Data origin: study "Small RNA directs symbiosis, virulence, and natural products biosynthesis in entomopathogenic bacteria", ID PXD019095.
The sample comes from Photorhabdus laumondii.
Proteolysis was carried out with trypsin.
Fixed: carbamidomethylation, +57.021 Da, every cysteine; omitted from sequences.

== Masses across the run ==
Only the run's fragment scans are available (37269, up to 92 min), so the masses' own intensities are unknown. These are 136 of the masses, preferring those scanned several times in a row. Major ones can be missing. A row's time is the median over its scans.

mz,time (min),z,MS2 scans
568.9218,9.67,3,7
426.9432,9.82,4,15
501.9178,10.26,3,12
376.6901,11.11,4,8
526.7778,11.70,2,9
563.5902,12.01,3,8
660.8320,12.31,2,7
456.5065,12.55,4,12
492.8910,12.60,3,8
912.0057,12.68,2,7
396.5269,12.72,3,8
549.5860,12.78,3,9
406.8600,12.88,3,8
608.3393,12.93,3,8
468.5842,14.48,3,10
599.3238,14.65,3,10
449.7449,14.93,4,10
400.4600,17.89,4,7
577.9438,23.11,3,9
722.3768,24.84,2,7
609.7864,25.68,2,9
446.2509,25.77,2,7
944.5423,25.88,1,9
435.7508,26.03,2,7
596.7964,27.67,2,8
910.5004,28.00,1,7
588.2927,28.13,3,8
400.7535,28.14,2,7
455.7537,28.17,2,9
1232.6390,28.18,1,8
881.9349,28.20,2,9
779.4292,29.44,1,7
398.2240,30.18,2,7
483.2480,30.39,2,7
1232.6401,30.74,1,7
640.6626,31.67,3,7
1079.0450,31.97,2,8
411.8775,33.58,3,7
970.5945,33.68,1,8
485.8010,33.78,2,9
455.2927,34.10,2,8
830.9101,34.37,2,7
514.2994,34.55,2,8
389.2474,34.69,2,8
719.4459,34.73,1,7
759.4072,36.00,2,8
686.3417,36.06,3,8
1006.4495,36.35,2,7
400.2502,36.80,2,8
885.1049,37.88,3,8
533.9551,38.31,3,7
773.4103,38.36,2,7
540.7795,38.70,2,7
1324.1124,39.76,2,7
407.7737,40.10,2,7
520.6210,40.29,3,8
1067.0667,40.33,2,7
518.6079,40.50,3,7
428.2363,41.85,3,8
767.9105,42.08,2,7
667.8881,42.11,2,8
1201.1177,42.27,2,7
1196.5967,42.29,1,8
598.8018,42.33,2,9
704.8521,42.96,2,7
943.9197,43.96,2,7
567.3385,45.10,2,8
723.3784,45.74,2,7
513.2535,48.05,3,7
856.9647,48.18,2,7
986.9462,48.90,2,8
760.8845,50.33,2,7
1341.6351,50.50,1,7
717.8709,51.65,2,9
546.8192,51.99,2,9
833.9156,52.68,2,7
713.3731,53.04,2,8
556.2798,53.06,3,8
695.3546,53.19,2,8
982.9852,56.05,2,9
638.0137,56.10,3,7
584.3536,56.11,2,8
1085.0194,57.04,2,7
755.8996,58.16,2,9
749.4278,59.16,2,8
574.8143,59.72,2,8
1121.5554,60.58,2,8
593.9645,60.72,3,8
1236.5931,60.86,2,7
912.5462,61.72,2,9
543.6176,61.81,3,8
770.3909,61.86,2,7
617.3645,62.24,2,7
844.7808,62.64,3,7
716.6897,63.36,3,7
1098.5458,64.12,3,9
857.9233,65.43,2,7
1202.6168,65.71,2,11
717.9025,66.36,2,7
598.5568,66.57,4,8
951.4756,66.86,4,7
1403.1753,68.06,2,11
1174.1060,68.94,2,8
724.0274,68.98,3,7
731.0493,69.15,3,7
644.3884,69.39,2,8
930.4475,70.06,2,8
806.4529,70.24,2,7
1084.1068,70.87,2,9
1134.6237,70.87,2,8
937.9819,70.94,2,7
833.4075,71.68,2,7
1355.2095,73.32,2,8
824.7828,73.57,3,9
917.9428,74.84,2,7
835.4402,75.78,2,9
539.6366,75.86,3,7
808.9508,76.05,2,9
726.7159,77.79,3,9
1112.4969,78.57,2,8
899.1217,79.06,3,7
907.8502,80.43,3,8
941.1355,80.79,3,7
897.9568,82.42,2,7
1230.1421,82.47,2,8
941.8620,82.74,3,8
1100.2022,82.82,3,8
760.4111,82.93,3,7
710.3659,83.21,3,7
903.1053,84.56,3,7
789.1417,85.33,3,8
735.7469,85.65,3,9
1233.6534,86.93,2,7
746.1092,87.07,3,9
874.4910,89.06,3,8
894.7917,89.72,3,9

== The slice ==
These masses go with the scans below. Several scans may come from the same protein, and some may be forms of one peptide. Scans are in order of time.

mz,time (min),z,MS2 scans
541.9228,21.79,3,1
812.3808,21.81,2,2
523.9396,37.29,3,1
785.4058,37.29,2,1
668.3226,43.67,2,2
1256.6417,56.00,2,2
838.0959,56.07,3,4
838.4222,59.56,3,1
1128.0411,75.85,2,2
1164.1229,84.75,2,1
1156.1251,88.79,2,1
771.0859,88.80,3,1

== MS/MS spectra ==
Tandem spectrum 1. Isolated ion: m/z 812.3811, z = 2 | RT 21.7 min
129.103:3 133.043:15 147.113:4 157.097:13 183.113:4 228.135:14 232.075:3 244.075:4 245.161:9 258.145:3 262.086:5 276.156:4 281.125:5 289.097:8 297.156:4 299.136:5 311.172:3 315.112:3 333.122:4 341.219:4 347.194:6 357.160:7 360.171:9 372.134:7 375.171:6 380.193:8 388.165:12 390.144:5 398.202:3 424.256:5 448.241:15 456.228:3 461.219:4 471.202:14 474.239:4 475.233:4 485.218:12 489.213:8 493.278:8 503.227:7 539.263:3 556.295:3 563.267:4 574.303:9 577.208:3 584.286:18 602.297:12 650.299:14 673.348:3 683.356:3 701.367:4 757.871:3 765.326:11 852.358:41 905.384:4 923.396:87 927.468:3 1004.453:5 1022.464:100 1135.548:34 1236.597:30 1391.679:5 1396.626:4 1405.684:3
What each peak is: y1 +K at 147.113, y2 +E at 276.156, y3 +A at 347.194, y4 +T at 448.241, y5 +D at 563.267, y6 +S at 650.299, y7 +D at 765.326, y8 +S at 852.358, y9 +A at 923.396, y10 +V at 1022.464, y11 +I at 1135.548, y12 +T at 1236.597, y13 +C at 1396.626, b2 +VG at 157.097, b3 +A at 228.135, b4 +C at 388.165, b5 +T at 489.213, b6 +I at 602.297, b7 +V at 701.367, y2-H2O at 258.145, y9-H2O at 905.384, y10-H2O at 1004.453, y10-NH3^2 at 503.227, b5-H2O at 471.202, b6-H2O at 584.286, b7-H2O at 683.356, a2 at 129.103, a4 at 360.171, a5 at 461.219, a6 at 574.303, internal AC at 232.075, internal CT-H2O at 244.075, internal CT at 262.086, internal GAC at 289.097, internal ACT-H2O at 315.112, internal ACT at 333.122, internal CTI-H2O at 357.160, internal CTI at 375.171, internal GACT at 390.144, internal CTIV at 474.239, imm. C(cam) at 133.043
Top hit: VGACTIVASDSDTAEK [99%]

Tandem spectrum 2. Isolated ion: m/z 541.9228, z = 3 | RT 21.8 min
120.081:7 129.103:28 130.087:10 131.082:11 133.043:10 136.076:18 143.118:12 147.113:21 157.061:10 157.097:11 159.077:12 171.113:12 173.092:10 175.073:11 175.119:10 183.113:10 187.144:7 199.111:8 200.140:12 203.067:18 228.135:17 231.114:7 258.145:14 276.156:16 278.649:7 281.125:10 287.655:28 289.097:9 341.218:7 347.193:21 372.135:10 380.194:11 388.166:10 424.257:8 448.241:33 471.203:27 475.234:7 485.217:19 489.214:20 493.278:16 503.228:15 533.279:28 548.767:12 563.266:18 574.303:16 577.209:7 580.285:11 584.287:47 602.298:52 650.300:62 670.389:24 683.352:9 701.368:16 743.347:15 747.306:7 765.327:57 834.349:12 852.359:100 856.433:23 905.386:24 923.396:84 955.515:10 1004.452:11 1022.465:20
The same neutral mass as scan 1, at another charge and at about the same time. The peaks in common include that scan's y3, y4, y5, y6, y7, y8, y9 and y10.
What each peak is: y1 +K at 147.113, y2 +E at 276.156, y3 +A at 347.193, y4 +T at 448.241, y5 +D at 563.266, y6 +S at 650.300, y7 +D at 765.327, y8 +S at 852.359, y9 +A at 923.396, y10 +V at 1022.465, b2 +VG at 157.097, b3 +A at 228.135, b4 +C at 388.166, b5 +T at 489.214, b6 +I at 602.298, b7 +V at 701.368, y1-NH3 at 130.087, y2-H2O at 258.145, y8-H2O at 834.349, y9-H2O at 905.386, y10-H2O at 1004.452, y10-NH3^2 at 503.228, b5-H2O at 471.203, b6-H2O at 584.287, b7-H2O at 683.352, a2 at 129.103, a3 at 200.140, a6 at 574.303, internal AS-CO at 131.082, internal VA-CO at 143.118, internal AS at 159.077, internal VA at 171.113, internal TA at 173.092, internal SD-CO at 175.073, internal SD at 203.067, internal GAC at 289.097, imm. C(cam) at 133.043
Top hit: VGACTIVASDSDTAEK [99%]

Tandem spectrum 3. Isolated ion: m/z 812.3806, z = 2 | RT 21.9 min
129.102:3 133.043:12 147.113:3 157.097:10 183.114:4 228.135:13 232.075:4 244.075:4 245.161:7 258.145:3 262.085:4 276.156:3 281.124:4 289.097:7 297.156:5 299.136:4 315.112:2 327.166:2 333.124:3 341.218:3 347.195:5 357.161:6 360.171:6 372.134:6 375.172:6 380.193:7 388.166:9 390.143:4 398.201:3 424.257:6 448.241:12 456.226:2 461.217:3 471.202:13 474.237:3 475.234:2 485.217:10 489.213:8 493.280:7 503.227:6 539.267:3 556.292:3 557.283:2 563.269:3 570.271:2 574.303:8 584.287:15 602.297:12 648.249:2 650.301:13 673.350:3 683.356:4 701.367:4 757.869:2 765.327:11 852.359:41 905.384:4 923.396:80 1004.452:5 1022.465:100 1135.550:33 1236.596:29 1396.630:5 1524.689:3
Same neutral mass as scan 2, at another charge and at about the same time. Recurring here: that scan's y3, y4, y5, y6, y7, y8, y9 and y10.
What each peak is: y1 +K at 147.113, y2 +E at 276.156, y3 +A at 347.195, y4 +T at 448.241, y5 +D at 563.269, y6 +S at 650.301, y7 +D at 765.327, y8 +S at 852.359, y9 +A at 923.396, y10 +V at 1022.465, y11 +I at 1135.550, y12 +T at 1236.596, y13 +C at 1396.630, y15 +GA at 1524.689, b2 +VG at 157.097, b3 +A at 228.135, b4 +C at 388.166, b5 +T at 489.213, b6 +I at 602.297, b7 +V at 701.367, y2-H2O at 258.145, y9-H2O at 905.384, y10-H2O at 1004.452, y10-NH3^2 at 503.227, b5-H2O at 471.202, b6-H2O at 584.287, b7-H2O at 683.356, a2 at 129.102, a4 at 360.171, a5 at 461.217, a6 at 574.303, internal AC at 232.075, internal CT-H2O at 244.075, internal CT at 262.085, internal GAC at 289.097, internal ACT-H2O at 315.112, internal ACT at 333.124, internal CTI-H2O at 357.161, internal CTI at 375.172, internal GACT at 390.143, internal CTIV at 474.237, imm. C(cam) at 133.043, internal CTIV M+1 at 475.234
Top hit: VGACTIVASDSDTAEK [99%]

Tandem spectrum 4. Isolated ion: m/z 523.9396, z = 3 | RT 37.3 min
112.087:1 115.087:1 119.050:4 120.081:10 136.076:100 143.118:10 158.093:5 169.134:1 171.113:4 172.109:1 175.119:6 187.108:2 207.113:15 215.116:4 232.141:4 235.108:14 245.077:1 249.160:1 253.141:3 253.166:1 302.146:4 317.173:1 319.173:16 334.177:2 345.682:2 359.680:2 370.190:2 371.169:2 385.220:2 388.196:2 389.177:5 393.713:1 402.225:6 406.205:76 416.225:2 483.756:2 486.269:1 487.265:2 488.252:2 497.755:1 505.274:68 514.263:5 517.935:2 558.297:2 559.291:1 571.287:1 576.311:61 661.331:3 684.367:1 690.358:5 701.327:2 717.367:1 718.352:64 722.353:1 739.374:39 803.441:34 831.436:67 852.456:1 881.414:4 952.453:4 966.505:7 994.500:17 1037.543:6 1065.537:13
What each peak is: y1 +R at 175.119, y2 +G at 232.141, y3 +S at 319.173, y4 +S at 406.205, y5 +V at 505.274, y5^2 at 253.141, y6 +A at 576.311, y7 +Y at 739.374, y7^2 at 370.190, y8 +I at 852.456, b3 +LRD at 385.220, b4 +E at 514.263, b5 +F at 661.331, b6 +G at 718.352, b6^2 at 359.680, b7 +I at 831.436, b7^2 at 416.225, b8 +Y at 994.500, b8^2 at 497.755, b9 +A at 1065.537, y1-NH3 at 158.093, y2-NH3 at 215.116, y3-NH3 at 302.146, y4-H2O at 388.196, y4-NH3 at 389.177, y5-H2O at 487.265, y6-H2O at 558.297, y7-NH3 at 722.353, b2-NH3 at 253.166, b6-NH3 at 701.327, a4 at 486.269, a6 at 690.358, a7 at 803.441, a8 at 966.505, a9 at 1037.543, prec-H2O^3 at 517.935, internal GI-CO at 143.118, internal GI at 171.113, internal VS at 187.108, internal YA-CO at 207.113, internal YA at 235.108, internal DE at 245.077, internal GIY at 334.177, imm. R-NH3 at 112.087, imm. F at 120.081, imm. Y at 136.076
Top hit: LRDEFGIYAVSSGR [99%]

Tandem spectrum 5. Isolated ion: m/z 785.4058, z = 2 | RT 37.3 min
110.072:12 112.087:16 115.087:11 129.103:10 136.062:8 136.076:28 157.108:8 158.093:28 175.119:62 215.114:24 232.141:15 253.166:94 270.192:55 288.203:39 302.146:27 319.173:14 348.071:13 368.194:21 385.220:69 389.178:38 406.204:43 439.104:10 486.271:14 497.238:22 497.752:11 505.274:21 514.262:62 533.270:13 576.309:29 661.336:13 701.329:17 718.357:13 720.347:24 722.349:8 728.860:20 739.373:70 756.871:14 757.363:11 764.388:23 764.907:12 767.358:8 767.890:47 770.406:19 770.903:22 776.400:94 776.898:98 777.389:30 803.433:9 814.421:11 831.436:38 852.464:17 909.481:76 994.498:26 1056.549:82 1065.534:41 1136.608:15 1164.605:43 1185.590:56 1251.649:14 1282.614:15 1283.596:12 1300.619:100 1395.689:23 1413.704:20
The same neutral mass as scan 4, in a different charge state and at about the same time. The peaks in common include scan 4's y1, y2, y3, y4, y5, y6, y7 and y8.
What each peak is: y1 +R at 175.119, y2 +G at 232.141, y3 +S at 319.173, y4 +S at 406.204, y5 +V at 505.274, y6 +A at 576.309, y7 +Y at 739.373, y8 +I at 852.464, y9 +G at 909.481, y10 +F at 1056.549, y11 +E at 1185.590, y12 +D at 1300.619, y13^2 +R at 728.860, b2 +LR at 270.192, b3 +D at 385.220, b4 +E at 514.262, b5 +F at 661.336, b6 +G at 718.357, b7 +I at 831.436, b8 +Y at 994.498, b8^2 at 497.752, b9 +A at 1065.534, b9^2 at 533.270, b10 +V at 1164.605, b11 +S at 1251.649, b13 +SG at 1395.689, y1-H2O at 157.108, y1-NH3 at 158.093, y2-NH3 at 215.114, y3-NH3 at 302.146, y4-NH3 at 389.178, y7-NH3 at 722.349, y12-H2O at 1282.614, y12-NH3 at 1283.596, y13-NH3^2 at 720.347, b2-NH3 at 253.166, b3-NH3 at 368.194, b4-NH3 at 497.238, b6-NH3 at 701.329, a4 at 486.271, a7 at 803.433, a10 at 1136.608, prec-H2O^2 at 776.400, prec-NH3^2 at 776.898, imm. R-NH3 at 112.087, imm. Y at 136.076, prec-NH3^2 M+1 at 777.389
Top hit: LRDEFGIYAVSSGR [99%]

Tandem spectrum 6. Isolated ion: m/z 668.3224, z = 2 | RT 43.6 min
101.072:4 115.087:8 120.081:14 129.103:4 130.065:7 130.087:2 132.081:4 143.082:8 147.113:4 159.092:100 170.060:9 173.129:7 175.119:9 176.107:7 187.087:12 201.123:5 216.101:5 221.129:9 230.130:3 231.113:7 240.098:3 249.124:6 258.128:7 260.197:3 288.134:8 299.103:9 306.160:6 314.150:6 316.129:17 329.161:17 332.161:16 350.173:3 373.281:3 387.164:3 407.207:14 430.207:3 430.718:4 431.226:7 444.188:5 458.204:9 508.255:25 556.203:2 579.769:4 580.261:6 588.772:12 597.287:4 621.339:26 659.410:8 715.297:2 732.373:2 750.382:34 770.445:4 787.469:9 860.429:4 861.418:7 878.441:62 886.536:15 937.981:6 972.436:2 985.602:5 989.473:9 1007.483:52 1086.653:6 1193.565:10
What each peak is: y1 +R at 175.119, y2 +M at 306.160, y3 +T at 407.207, y4 +T at 508.255, y5 +L at 621.339, y6 +E at 750.382, y7 +Q at 878.441, y8 +E at 1007.483, y9 +W at 1193.565, y9^2 at 597.287, b2 +AA at 143.082, b3 +W at 329.161, b4 +E at 458.204, y6-H2O at 732.373, y7-H2O at 860.429, y7-NH3 at 861.418, y7-H2O^2 at 430.718, y8-H2O at 989.473, y9-NH3^2 at 588.772, a2 at 115.087, a4 at 430.207, internal AW-CO at 230.130, internal AW at 258.128, internal WE-CO at 288.134, internal WE at 316.129, internal AWE at 387.164, internal WEQ at 444.188, imm. Q at 101.072, imm. W at 159.092
Top hit: AAWEQELTTMR [99%]
Probably co-isolated: FTTVVQSQALLK/2 at m/z 667.89, with y1 at 147.113, b2 at 249.124, y2 at 260.197, b3 at 350.173, y3 at 373.281, y6 at 659.410, y7 at 787.469, y8 at 886.536, y9 at 985.602, y10 at 1086.653

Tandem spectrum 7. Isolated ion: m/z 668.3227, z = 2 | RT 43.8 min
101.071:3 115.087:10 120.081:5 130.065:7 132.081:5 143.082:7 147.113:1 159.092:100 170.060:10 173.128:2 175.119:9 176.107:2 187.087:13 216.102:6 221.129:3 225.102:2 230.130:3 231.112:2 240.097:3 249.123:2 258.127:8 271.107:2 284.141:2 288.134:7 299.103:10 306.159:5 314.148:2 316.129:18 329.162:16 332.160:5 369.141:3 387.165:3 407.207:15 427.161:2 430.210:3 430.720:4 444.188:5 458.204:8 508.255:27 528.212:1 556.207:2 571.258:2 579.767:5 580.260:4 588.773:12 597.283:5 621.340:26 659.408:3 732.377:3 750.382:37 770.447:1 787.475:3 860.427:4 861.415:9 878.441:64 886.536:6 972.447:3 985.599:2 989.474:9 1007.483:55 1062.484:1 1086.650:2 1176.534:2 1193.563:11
Same precursor as scan 6 and at about the same time. Shared peaks include that scan's y3, y4, y5, y6, y7, y8, y9 and y9^2.
What each peak is: y1 +R at 175.119, y2 +M at 306.159, y3 +T at 407.207, y4 +T at 508.255, y5 +L at 621.340, y6 +E at 750.382, y7 +Q at 878.441, y8 +E at 1007.483, y9 +W at 1193.563, y9^2 at 597.283, b2 +AA at 143.082, b3 +W at 329.162, b4 +E at 458.204, y6-H2O at 732.377, y7-H2O at 860.427, y7-NH3 at 861.415, y7-H2O^2 at 430.720, y8-H2O at 989.474, y9-NH3 at 1176.534, y9-NH3^2 at 588.773, a2 at 115.087, a4 at 430.210, internal AW-CO at 230.130, internal AW at 258.127, internal WE-CO at 288.134, internal WE at 316.129, internal AWE at 387.165, internal WEQ at 444.188, imm. Q at 101.071, imm. W at 159.092
Top hit: AAWEQELTTMR [99%]
Probably co-isolated: FTTVVQSQALLK/2 at m/z 667.89, with y1 at 147.113, b2 at 249.123, y6 at 659.408, y7 at 787.475, y8 at 886.536, y9 at 985.599, y10 at 1086.650

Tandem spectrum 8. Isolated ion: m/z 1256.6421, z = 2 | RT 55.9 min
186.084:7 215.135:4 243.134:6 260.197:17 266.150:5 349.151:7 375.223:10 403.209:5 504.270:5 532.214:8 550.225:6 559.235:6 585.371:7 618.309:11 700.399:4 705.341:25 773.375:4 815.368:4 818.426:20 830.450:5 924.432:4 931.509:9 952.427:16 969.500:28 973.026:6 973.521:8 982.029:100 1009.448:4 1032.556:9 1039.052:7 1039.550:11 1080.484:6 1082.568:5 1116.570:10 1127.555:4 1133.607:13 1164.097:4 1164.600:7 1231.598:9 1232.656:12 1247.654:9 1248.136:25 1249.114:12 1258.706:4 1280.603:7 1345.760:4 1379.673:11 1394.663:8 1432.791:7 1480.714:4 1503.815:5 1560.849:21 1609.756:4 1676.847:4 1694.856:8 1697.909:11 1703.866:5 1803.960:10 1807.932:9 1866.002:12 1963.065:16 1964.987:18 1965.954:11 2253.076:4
What each peak is: y2 +LK at 260.197, y3 +D at 375.223, y4 +E at 504.270, y5 +N at 618.309, y6 +S at 705.341, y7 +L at 818.426, y8 +I at 931.509, y9 +T at 1032.556, y10 +T at 1133.607, y12 +IV at 1345.760, y13 +S at 1432.791, y14 +A at 1503.815, y15 +G at 1560.849, y16 +H at 1697.909, y18 +PA at 1866.002, y19 +P at 1963.065, y19^2 at 982.029, y20^2 +N at 1039.052, y21^2 +S at 1082.568, y22^2 +Y at 1164.097, b3 +ANY at 349.151, b5 +SN at 550.225, b8 +PPA at 815.368, b9 +H at 952.427, b10 +G at 1009.448, b11 +A at 1080.484, b13 +SI at 1280.603, b14 +V at 1379.673, b15 +T at 1480.714, b17 +TI at 1694.856, b18 +L at 1807.932, b22 at 2253.076, y10-NH3 at 1116.570, y19-H2O^2 at 973.026, y19-NH3^2 at 973.521, b5-H2O at 532.214, b17-H2O at 1676.847, a9 at 924.432, internal TI at 215.135, internal PPA at 266.150, internal PPAH at 403.209, y20^2 M+1 at 1039.550, y22^2 M+1 at 1164.600
Top hit: ANYSNPPAHGASIVTTILSNEDLK [99%]

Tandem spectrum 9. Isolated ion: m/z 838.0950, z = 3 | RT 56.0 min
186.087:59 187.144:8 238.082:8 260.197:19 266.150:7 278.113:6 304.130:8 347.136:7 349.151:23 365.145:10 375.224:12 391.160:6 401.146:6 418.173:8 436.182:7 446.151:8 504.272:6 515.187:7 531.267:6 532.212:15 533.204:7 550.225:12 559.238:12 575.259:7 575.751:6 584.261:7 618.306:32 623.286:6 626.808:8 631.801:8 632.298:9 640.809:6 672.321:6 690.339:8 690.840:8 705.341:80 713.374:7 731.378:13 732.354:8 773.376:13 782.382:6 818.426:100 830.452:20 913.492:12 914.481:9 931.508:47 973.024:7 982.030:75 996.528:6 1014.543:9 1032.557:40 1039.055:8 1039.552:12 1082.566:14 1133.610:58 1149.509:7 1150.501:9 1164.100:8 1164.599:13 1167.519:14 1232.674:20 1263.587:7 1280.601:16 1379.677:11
Same neutral mass as scan 8, in a different charge state and at about the same time. The peaks in common include that scan's y7, y8, y9, y10, y19^2, y20^2, y21^2 and y22^2.
What each peak is: y2 +LK at 260.197, y3 +D at 375.224, y4 +E at 504.272, y5 +N at 618.306, y6 +S at 705.341, y7 +L at 818.426, y8 +I at 931.508, y9 +T at 1032.557, y10 +T at 1133.610, y11 +V at 1232.674, y19^2 at 982.030, y20^2 +N at 1039.055, y21^2 +S at 1082.566, y22^2 +Y at 1164.100, b2 +AN at 186.087, b3 +Y at 349.151, b4 +S at 436.182, b5 +N at 550.225, b12 at 1167.519, b12^2 at 584.261, b13 +I at 1280.601, b13^2 at 640.809, b14 +V at 1379.677, b14^2 at 690.339, y8-H2O at 913.492, y8-NH3 at 914.481, y9-H2O at 1014.543, y19-H2O^2 at 973.024, b4-H2O at 418.173, b5-H2O at 532.212, b5-NH3 at 533.204, b12-H2O at 1149.509, b12-NH3 at 1150.501, b12-H2O^2 at 575.259, b12-NH3^2 at 575.751, b13-NH3 at 1263.587, b13-H2O^2 at 631.801, b13-NH3^2 at 632.298, b15-NH3^2 at 732.354, b16-H2O^2 at 782.382, internal PPA at 266.150, internal NY at 278.113, internal NYS-H2O at 347.136, internal NYS at 365.145, internal SNED at 446.151, internal PPAHGA at 531.267, b14^2 M+1 at 690.840, y20^2 M+1 at 1039.552, y22^2 M+1 at 1164.599
Top hit: ANYSNPPAHGASIVTTILSNEDLK [99%]

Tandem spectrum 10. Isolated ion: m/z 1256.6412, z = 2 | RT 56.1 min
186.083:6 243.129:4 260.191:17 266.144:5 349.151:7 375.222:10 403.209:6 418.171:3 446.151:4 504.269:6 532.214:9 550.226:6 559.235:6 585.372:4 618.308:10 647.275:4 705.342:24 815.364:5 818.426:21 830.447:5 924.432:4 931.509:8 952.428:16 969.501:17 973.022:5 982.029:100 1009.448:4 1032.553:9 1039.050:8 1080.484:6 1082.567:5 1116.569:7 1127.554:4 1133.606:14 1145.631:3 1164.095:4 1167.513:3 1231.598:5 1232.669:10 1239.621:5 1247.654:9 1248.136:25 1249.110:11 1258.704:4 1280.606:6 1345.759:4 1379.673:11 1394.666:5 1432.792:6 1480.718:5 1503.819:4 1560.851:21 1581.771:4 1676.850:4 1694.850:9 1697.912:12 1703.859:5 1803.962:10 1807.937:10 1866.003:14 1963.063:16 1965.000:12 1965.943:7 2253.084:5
Same precursor as scan 8 and at about the same time. Recurring here: scan 8's y15, y16, y18, y19, y19^2, y20^2, y21^2 and y22^2.
What each peak is: y3 +DLK at 375.222, y4 +E at 504.269, y5 +N at 618.308, y6 +S at 705.342, y7 +L at 818.426, y8 +I at 931.509, y9 +T at 1032.553, y10 +T at 1133.606, y11 +V at 1232.669, y12 +I at 1345.759, y13 +S at 1432.792, y14 +A at 1503.819, y15 +G at 1560.851, y16 +H at 1697.912, y18 +PA at 1866.003, y19 +P at 1963.063, y19^2 at 982.029, y20^2 +N at 1039.050, y21^2 +S at 1082.567, y22^2 +Y at 1164.095, b3 +ANY at 349.151, b5 +SN at 550.226, b6 +P at 647.275, b8 +PA at 815.364, b9 +H at 952.428, b10 +G at 1009.448, b11 +A at 1080.484, b12 +S at 1167.513, b13 +I at 1280.606, b14 +V at 1379.673, b15 +T at 1480.718, b16 +T at 1581.771, b17 +I at 1694.850, b18 +L at 1807.937, b22 at 2253.084, y10-NH3 at 1116.569, y19-H2O^2 at 973.022, b4-H2O at 418.171, b5-H2O at 532.214, b17-H2O at 1676.850, a9 at 924.432, prec-NH3^2 at 1248.136, internal PPAH at 403.209, internal SNED at 446.151
Top hit: ANYSNPPAHGASIVTTILSNEDLK [99%]

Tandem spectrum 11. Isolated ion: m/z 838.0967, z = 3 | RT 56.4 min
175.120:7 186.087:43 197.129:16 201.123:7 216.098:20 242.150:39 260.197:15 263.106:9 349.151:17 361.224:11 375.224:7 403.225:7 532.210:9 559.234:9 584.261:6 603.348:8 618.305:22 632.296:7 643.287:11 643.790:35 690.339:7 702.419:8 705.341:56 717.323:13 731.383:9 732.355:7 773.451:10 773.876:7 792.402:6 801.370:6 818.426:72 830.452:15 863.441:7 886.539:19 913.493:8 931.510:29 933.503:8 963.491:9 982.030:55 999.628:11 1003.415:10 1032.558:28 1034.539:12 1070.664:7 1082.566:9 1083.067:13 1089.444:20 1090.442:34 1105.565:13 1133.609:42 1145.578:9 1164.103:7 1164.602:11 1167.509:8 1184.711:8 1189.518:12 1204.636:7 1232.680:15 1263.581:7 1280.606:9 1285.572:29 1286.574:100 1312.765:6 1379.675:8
The same neutral mass as scan 10, in a different charge state and at about the same time. Shared peaks include scan 10's y7, y8, y9, y10, y11, y19^2, y21^2 and y22^2.
What each peak is: y2 +LK at 260.197, y3 +D at 375.224, y5 +NE at 618.305, y6 +S at 705.341, y7 +L at 818.426, y8 +I at 931.510, y9 +T at 1032.558, y10 +T at 1133.609, y11 +V at 1232.680, y18^2 at 933.503, y19^2 +P at 982.030, y21^2 +SN at 1082.566, y22^2 +Y at 1164.103, b2 +AN at 186.087, b3 +Y at 349.151, b12 at 1167.509, b12^2 at 584.261, b13 +I at 1280.606, b14 +V at 1379.675, b14^2 at 690.339, y8-H2O at 913.493, b5-H2O at 532.210, b13-NH3 at 1263.581, b13-NH3^2 at 632.296, b15-NH3^2 at 732.355, internal SI at 201.123, internal GAS at 216.098, y21^2 M+1 at 1083.067, y22^2 M+1 at 1164.602
Top hit: ANYSNPPAHGASIVTTILSNEDLK [99%]

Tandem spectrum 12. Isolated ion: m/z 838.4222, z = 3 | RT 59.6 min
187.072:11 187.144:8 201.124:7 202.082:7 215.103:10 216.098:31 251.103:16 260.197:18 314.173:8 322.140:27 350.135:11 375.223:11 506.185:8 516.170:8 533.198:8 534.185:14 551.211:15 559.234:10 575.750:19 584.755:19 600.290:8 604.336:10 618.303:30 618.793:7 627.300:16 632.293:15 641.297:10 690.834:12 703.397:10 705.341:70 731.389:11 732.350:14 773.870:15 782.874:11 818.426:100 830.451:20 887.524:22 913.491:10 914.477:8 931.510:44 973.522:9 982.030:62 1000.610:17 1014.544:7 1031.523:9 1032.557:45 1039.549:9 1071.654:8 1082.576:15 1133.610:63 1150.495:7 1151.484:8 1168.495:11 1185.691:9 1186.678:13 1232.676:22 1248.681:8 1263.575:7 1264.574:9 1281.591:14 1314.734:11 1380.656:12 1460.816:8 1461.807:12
Relative to scan 8, the neutral mass is about 0.98 Da heavier. Recurring here: scan 8's y3, y6, y7, y8, y9, y10, y19^2 and y21^2. Shifted by that mass: scan 8's b3 to 350.135, b5 to 551.211, b13 to 1281.591, b14 to 1380.656.
What each peak is: y2 +LK at 260.197, y3 +D at 375.223, y6 +SNE at 705.341, y7 +L at 818.426, y8 +I at 931.510, y9 +T at 1032.557, y10 +T at 1133.610, y11 +V at 1232.676, y19^2 at 982.030, y21^2 +SN at 1082.576, b2 +AN[Deamidated] at 187.072, b3 +Y at 350.135, b5 +SN at 551.211, b12 at 1168.495, b12^2 at 584.755, b13 +I at 1281.591, b13^2 at 641.297, b14 +V at 1380.656, b14^2 at 690.834, y8-NH3 at 914.477, y9-H2O at 1014.544, y19-NH3^2 at 973.522, b5-H2O at 533.198, b5-NH3 at 534.185, b12-H2O at 1150.495, b12-NH3 at 1151.484, b12-H2O^2 at 575.750, b13-H2O at 1263.575, b13-H2O^2 at 632.293, b15-H2O^2 at 732.350, b16-H2O^2 at 782.874, a3 at 322.140, internal SI at 201.124, internal SN at 202.082, internal GAS at 216.098, internal YS at 251.103, b13-H2O M+1 at 1264.574
Top hit: AN[Deamidated]YSNPPAHGASIVTTILSNEDLK [98%]

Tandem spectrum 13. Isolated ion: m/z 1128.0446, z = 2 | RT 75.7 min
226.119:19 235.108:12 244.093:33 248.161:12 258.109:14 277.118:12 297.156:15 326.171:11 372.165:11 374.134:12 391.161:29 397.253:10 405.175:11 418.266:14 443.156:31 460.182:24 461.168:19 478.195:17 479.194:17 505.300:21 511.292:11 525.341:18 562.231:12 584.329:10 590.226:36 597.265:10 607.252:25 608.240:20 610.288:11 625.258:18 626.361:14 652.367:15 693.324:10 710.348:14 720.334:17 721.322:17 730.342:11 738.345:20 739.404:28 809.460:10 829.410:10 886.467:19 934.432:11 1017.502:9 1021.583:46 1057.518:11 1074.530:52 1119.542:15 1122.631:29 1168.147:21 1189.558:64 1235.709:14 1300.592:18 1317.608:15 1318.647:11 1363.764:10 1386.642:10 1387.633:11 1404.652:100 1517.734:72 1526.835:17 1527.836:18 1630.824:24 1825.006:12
What each peak is: y2 +TK at 248.161, y4 +GL at 418.266, y5 +S at 505.300, y6 +F at 652.367, y7 +S at 739.404, y8 +F at 886.467, y9 +M at 1017.502, y10 +G at 1074.530, y11 +N[Deamidated] at 1189.558, y12 +Q at 1317.608, y13 +S at 1404.652, y14 +I at 1517.734, y15 +I at 1630.824, b2 +QD at 244.093, b3 +F at 391.161, b4 +S at 478.195, b5 +F at 625.258, b6 +I at 738.345, y12-NH3 at 1300.592, y13-H2O at 1386.642, y13-NH3 at 1387.633, b3-NH3 at 374.134, b4-H2O at 460.182, b4-NH3 at 461.168, b5-H2O at 607.252, b5-NH3 at 608.240, b6-H2O at 720.334, b6-NH3 at 721.322, a5 at 597.265, a6 at 710.348, internal FS at 235.108
Top hit: QDFSFIISQN[Deamidated]GMFSFSGLTK [99%]

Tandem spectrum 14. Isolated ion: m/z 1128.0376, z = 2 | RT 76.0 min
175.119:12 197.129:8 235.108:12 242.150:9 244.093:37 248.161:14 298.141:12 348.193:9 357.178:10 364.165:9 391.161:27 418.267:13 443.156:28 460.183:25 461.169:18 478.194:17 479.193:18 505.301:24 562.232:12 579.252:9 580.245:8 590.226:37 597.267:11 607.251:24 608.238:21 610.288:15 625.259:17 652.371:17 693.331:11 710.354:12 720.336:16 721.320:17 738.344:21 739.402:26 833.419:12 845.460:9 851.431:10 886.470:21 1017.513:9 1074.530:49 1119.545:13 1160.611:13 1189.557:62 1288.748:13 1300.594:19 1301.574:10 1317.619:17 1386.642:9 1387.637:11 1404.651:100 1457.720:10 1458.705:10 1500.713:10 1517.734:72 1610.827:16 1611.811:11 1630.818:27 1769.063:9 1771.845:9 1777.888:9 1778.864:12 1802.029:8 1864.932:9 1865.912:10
Same precursor as scan 13 and at about the same time. Shared peaks include scan 13's y8, y9, y10, y11, y12, y13, y14 and y15.
What each peak is: y2 +TK at 248.161, y4 +GL at 418.267, y5 +S at 505.301, y6 +F at 652.371, y7 +S at 739.402, y8 +F at 886.470, y9 +M at 1017.513, y10 +G at 1074.530, y11 +N[Deamidated] at 1189.557, y12 +Q at 1317.619, y13 +S at 1404.651, y14 +I at 1517.734, y15 +I at 1630.818, y16 +F at 1777.888, y17 +S at 1864.932, b2 +QD at 244.093, b3 +F at 391.161, b4 +S at 478.194, b5 +F at 625.259, b6 +I at 738.344, b7 +I at 851.431, y12-NH3 at 1300.594, y13-H2O at 1386.642, y14-NH3 at 1500.713, b4-H2O at 460.183, b4-NH3 at 461.169, b5-H2O at 607.251, b5-NH3 at 608.238, b6-H2O at 720.336, b6-NH3 at 721.320, b7-H2O at 833.419, a5 at 597.267, a6 at 710.354, internal FS at 235.108, internal SFI at 348.193, y13-H2O M+1 at 1387.637, y16 M+1 at 1778.864, y17 M+1 at 1865.912
Top hit: QDFSFIISQN[Deamidated]GMFSFSGLTK [99%]

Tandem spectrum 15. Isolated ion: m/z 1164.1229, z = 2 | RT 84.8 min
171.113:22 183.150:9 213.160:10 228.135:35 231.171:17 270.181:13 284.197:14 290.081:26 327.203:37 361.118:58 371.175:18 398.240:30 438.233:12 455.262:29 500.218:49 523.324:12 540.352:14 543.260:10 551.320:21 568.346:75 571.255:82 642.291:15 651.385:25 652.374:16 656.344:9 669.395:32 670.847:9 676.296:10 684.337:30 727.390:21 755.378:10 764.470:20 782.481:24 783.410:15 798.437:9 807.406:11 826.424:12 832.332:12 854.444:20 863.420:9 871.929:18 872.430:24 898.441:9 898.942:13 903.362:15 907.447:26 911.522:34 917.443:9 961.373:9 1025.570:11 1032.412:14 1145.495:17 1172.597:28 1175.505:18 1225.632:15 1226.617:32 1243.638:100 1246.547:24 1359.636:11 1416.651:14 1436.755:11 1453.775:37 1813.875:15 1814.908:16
What each peak is: y2 +VL at 231.171, b2 +IN at 228.135, b3 +V at 327.203, b4 +A at 398.240, b5 +G at 455.262, b6 +L at 568.346, b7 +T at 669.395, b8 +L at 782.481, b9 +E at 911.522, b10 +N at 1025.570, b11 +M[Oxidation] at 1172.597, b12 +A at 1243.638, b14 +PL at 1453.775, b17 +CEA at 1813.875, y2-H2O at 213.160, y3-H2O at 284.197, b5-NH3 at 438.233, b6-NH3 at 551.320, b7-H2O at 651.385, b7-NH3 at 652.374, b8-H2O at 764.470, b12-H2O at 1225.632, b12-NH3 at 1226.617, b14-NH3 at 1436.755, a6 at 540.352, internal VA at 171.113, internal VAV at 270.181, internal CE at 290.081, internal CEA at 361.118, internal PLC at 371.175, internal PLCE at 500.218, internal PLCEA at 571.255, internal PLCEAI at 684.337, b17 M+1 at 1814.908
Top hit: INVAGLTLENM[Oxidation]APLCEAIVAVL [99%]

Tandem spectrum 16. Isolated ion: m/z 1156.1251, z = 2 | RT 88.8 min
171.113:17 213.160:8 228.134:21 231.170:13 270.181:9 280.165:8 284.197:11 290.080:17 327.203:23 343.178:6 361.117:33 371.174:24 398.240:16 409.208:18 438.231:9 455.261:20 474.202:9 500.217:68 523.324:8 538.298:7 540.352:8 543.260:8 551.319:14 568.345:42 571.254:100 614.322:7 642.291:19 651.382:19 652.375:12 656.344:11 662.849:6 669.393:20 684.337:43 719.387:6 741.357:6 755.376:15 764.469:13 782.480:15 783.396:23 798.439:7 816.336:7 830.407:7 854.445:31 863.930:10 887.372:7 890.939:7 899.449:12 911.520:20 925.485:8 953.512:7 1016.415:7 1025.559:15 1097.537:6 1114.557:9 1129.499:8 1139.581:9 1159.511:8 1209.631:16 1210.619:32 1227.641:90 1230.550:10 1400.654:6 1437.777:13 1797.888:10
Compared with scan 15, the neutral mass is about 16.00 Da lighter. The peaks in common include scan 15's b4, b5, b6, b7, b8, b9, b10 and y2. Moved by the same mass: scan 15's b12 to 1227.641, b14 to 1437.777, b17 to 1797.888.
What each peak is: y2 +VL at 231.170, b2 +IN at 228.134, b3 +V at 327.203, b4 +A at 398.240, b5 +G at 455.261, b6 +L at 568.345, b7 +T at 669.393, b8 +L at 782.480, b9 +E at 911.520, b10 +N at 1025.559, b12 +MA at 1227.641, b14 +PL at 1437.777, b17 +CEA at 1797.888, y2-H2O at 213.160, y3-H2O at 284.197, b5-NH3 at 438.231, b6-NH3 at 551.319, b7-H2O at 651.382, b8-H2O at 764.469, b11-NH3 at 1139.581, b12-H2O at 1209.631, b12-NH3 at 1210.619, a6 at 540.352, internal VA at 171.113, internal VAV at 270.181, internal CE at 290.080, internal CEA at 361.117, internal PLC at 371.174, internal LCEA at 474.202, internal PLCE at 500.217, internal PLCEA at 571.254, internal PLCEAI at 684.337, b7-H2O M+1 at 652.375
Top hit: INVAGLTLENMAPLCEAIVAVL [99%]

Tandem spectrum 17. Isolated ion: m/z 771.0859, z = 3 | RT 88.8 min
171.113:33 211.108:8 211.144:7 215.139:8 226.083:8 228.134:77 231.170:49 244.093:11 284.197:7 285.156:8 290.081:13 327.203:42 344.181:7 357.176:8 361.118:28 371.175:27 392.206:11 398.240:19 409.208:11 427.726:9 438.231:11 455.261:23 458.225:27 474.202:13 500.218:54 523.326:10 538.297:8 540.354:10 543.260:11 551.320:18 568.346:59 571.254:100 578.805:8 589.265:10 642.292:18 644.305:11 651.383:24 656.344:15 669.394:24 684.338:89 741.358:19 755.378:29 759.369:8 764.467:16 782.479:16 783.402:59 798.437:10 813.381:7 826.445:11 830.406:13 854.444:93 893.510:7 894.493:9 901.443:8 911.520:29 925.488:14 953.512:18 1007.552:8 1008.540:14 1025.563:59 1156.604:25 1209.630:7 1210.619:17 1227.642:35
Same neutral mass as scan 16, at another charge and at about the same time. The peaks in common include that scan's b5, b6, b7, b8, b9, b10, b12 and y2.
What each peak is: y2 +VL at 231.170, b2 +IN at 228.134, b3 +V at 327.203, b4 +A at 398.240, b5 +G at 455.261, b6 +L at 568.346, b7 +T at 669.394, b8 +L at 782.479, b9 +E at 911.520, b10 +N at 1025.563, b11 +M at 1156.604, b12 +A at 1227.642, y3-H2O at 284.197, b2-NH3 at 211.108, b5-NH3 at 438.231, b6-NH3 at 551.320, b7-H2O at 651.383, b8-H2O at 764.467, b9-H2O at 893.510, b9-NH3 at 894.493, b10-H2O at 1007.552, b10-NH3 at 1008.540, b12-H2O at 1209.630, b12-NH3 at 1210.619, a6 at 540.354, internal VA at 171.113, internal PL at 211.144, internal LT at 215.139, internal EN-H2O at 226.083, internal EN at 244.093, internal NVA at 285.156, internal CE at 290.081, internal TLE at 344.181, internal LEN at 357.176, internal CEA at 361.118, internal PLC at 371.175, internal TLEN at 458.225, internal LCEA at 474.202, internal PLCE at 500.218, internal PLCEA at 571.254, internal PLCEAI at 684.338
Top hit: INVAGLTLENMAPLCEAIVAVL [99%]

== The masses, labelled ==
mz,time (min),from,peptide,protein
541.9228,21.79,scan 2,VGACTIVASDSDTAEK,Aminotransferase (A0A6L9JIC2)
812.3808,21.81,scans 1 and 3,VGACTIVASDSDTAEK,Aminotransferase (A0A6L9JIC2)
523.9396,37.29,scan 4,LRDEFGIYAVSSGR,Aminotransferase (A0A6L9JIC2)
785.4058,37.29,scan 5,LRDEFGIYAVSSGR,Aminotransferase (A0A6L9JIC2)
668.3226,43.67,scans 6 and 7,AAWEQELTTMR,Aminotransferase (A0A6L9JIC2)
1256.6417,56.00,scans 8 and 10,ANYSNPPAHGASIVTTILSNEDLK,Aminotransferase (A0A6L9JIC2)
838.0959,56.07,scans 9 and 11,ANYSNPPAHGASIVTTILSNEDLK,Aminotransferase (A0A6L9JIC2)
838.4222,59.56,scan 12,AN[Deamidated]YSNPPAHGASIVTTILSNEDLK,Aminotransferase (A0A6L9JIC2)
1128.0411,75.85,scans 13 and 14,QDFSFIISQN[Deamidated]GMFSFSGLTK,Aminotransferase (A0A6L9JIC2)
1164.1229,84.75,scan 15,INVAGLTLENM[Oxidation]APLCEAIVAVL,Aminotransferase (A0A6L9JIC2)
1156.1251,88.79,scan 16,INVAGLTLENMAPLCEAIVAVL,Aminotransferase (A0A6L9JIC2)
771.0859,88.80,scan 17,INVAGLTLENMAPLCEAIVAVL,Aminotransferase (A0A6L9JIC2)

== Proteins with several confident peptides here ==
- Scans 1, 2, 3, 4, 5, 6, 7, 8, 9, 10, 11, 12, 13, 14, 15, 16 and 17: 6 peptides of Aminotransferase (GPY51_00350, A0A6L9JIC2). These scans cover residues 255-270, 281-315, 336-355 and 361-396 of its 396 residues.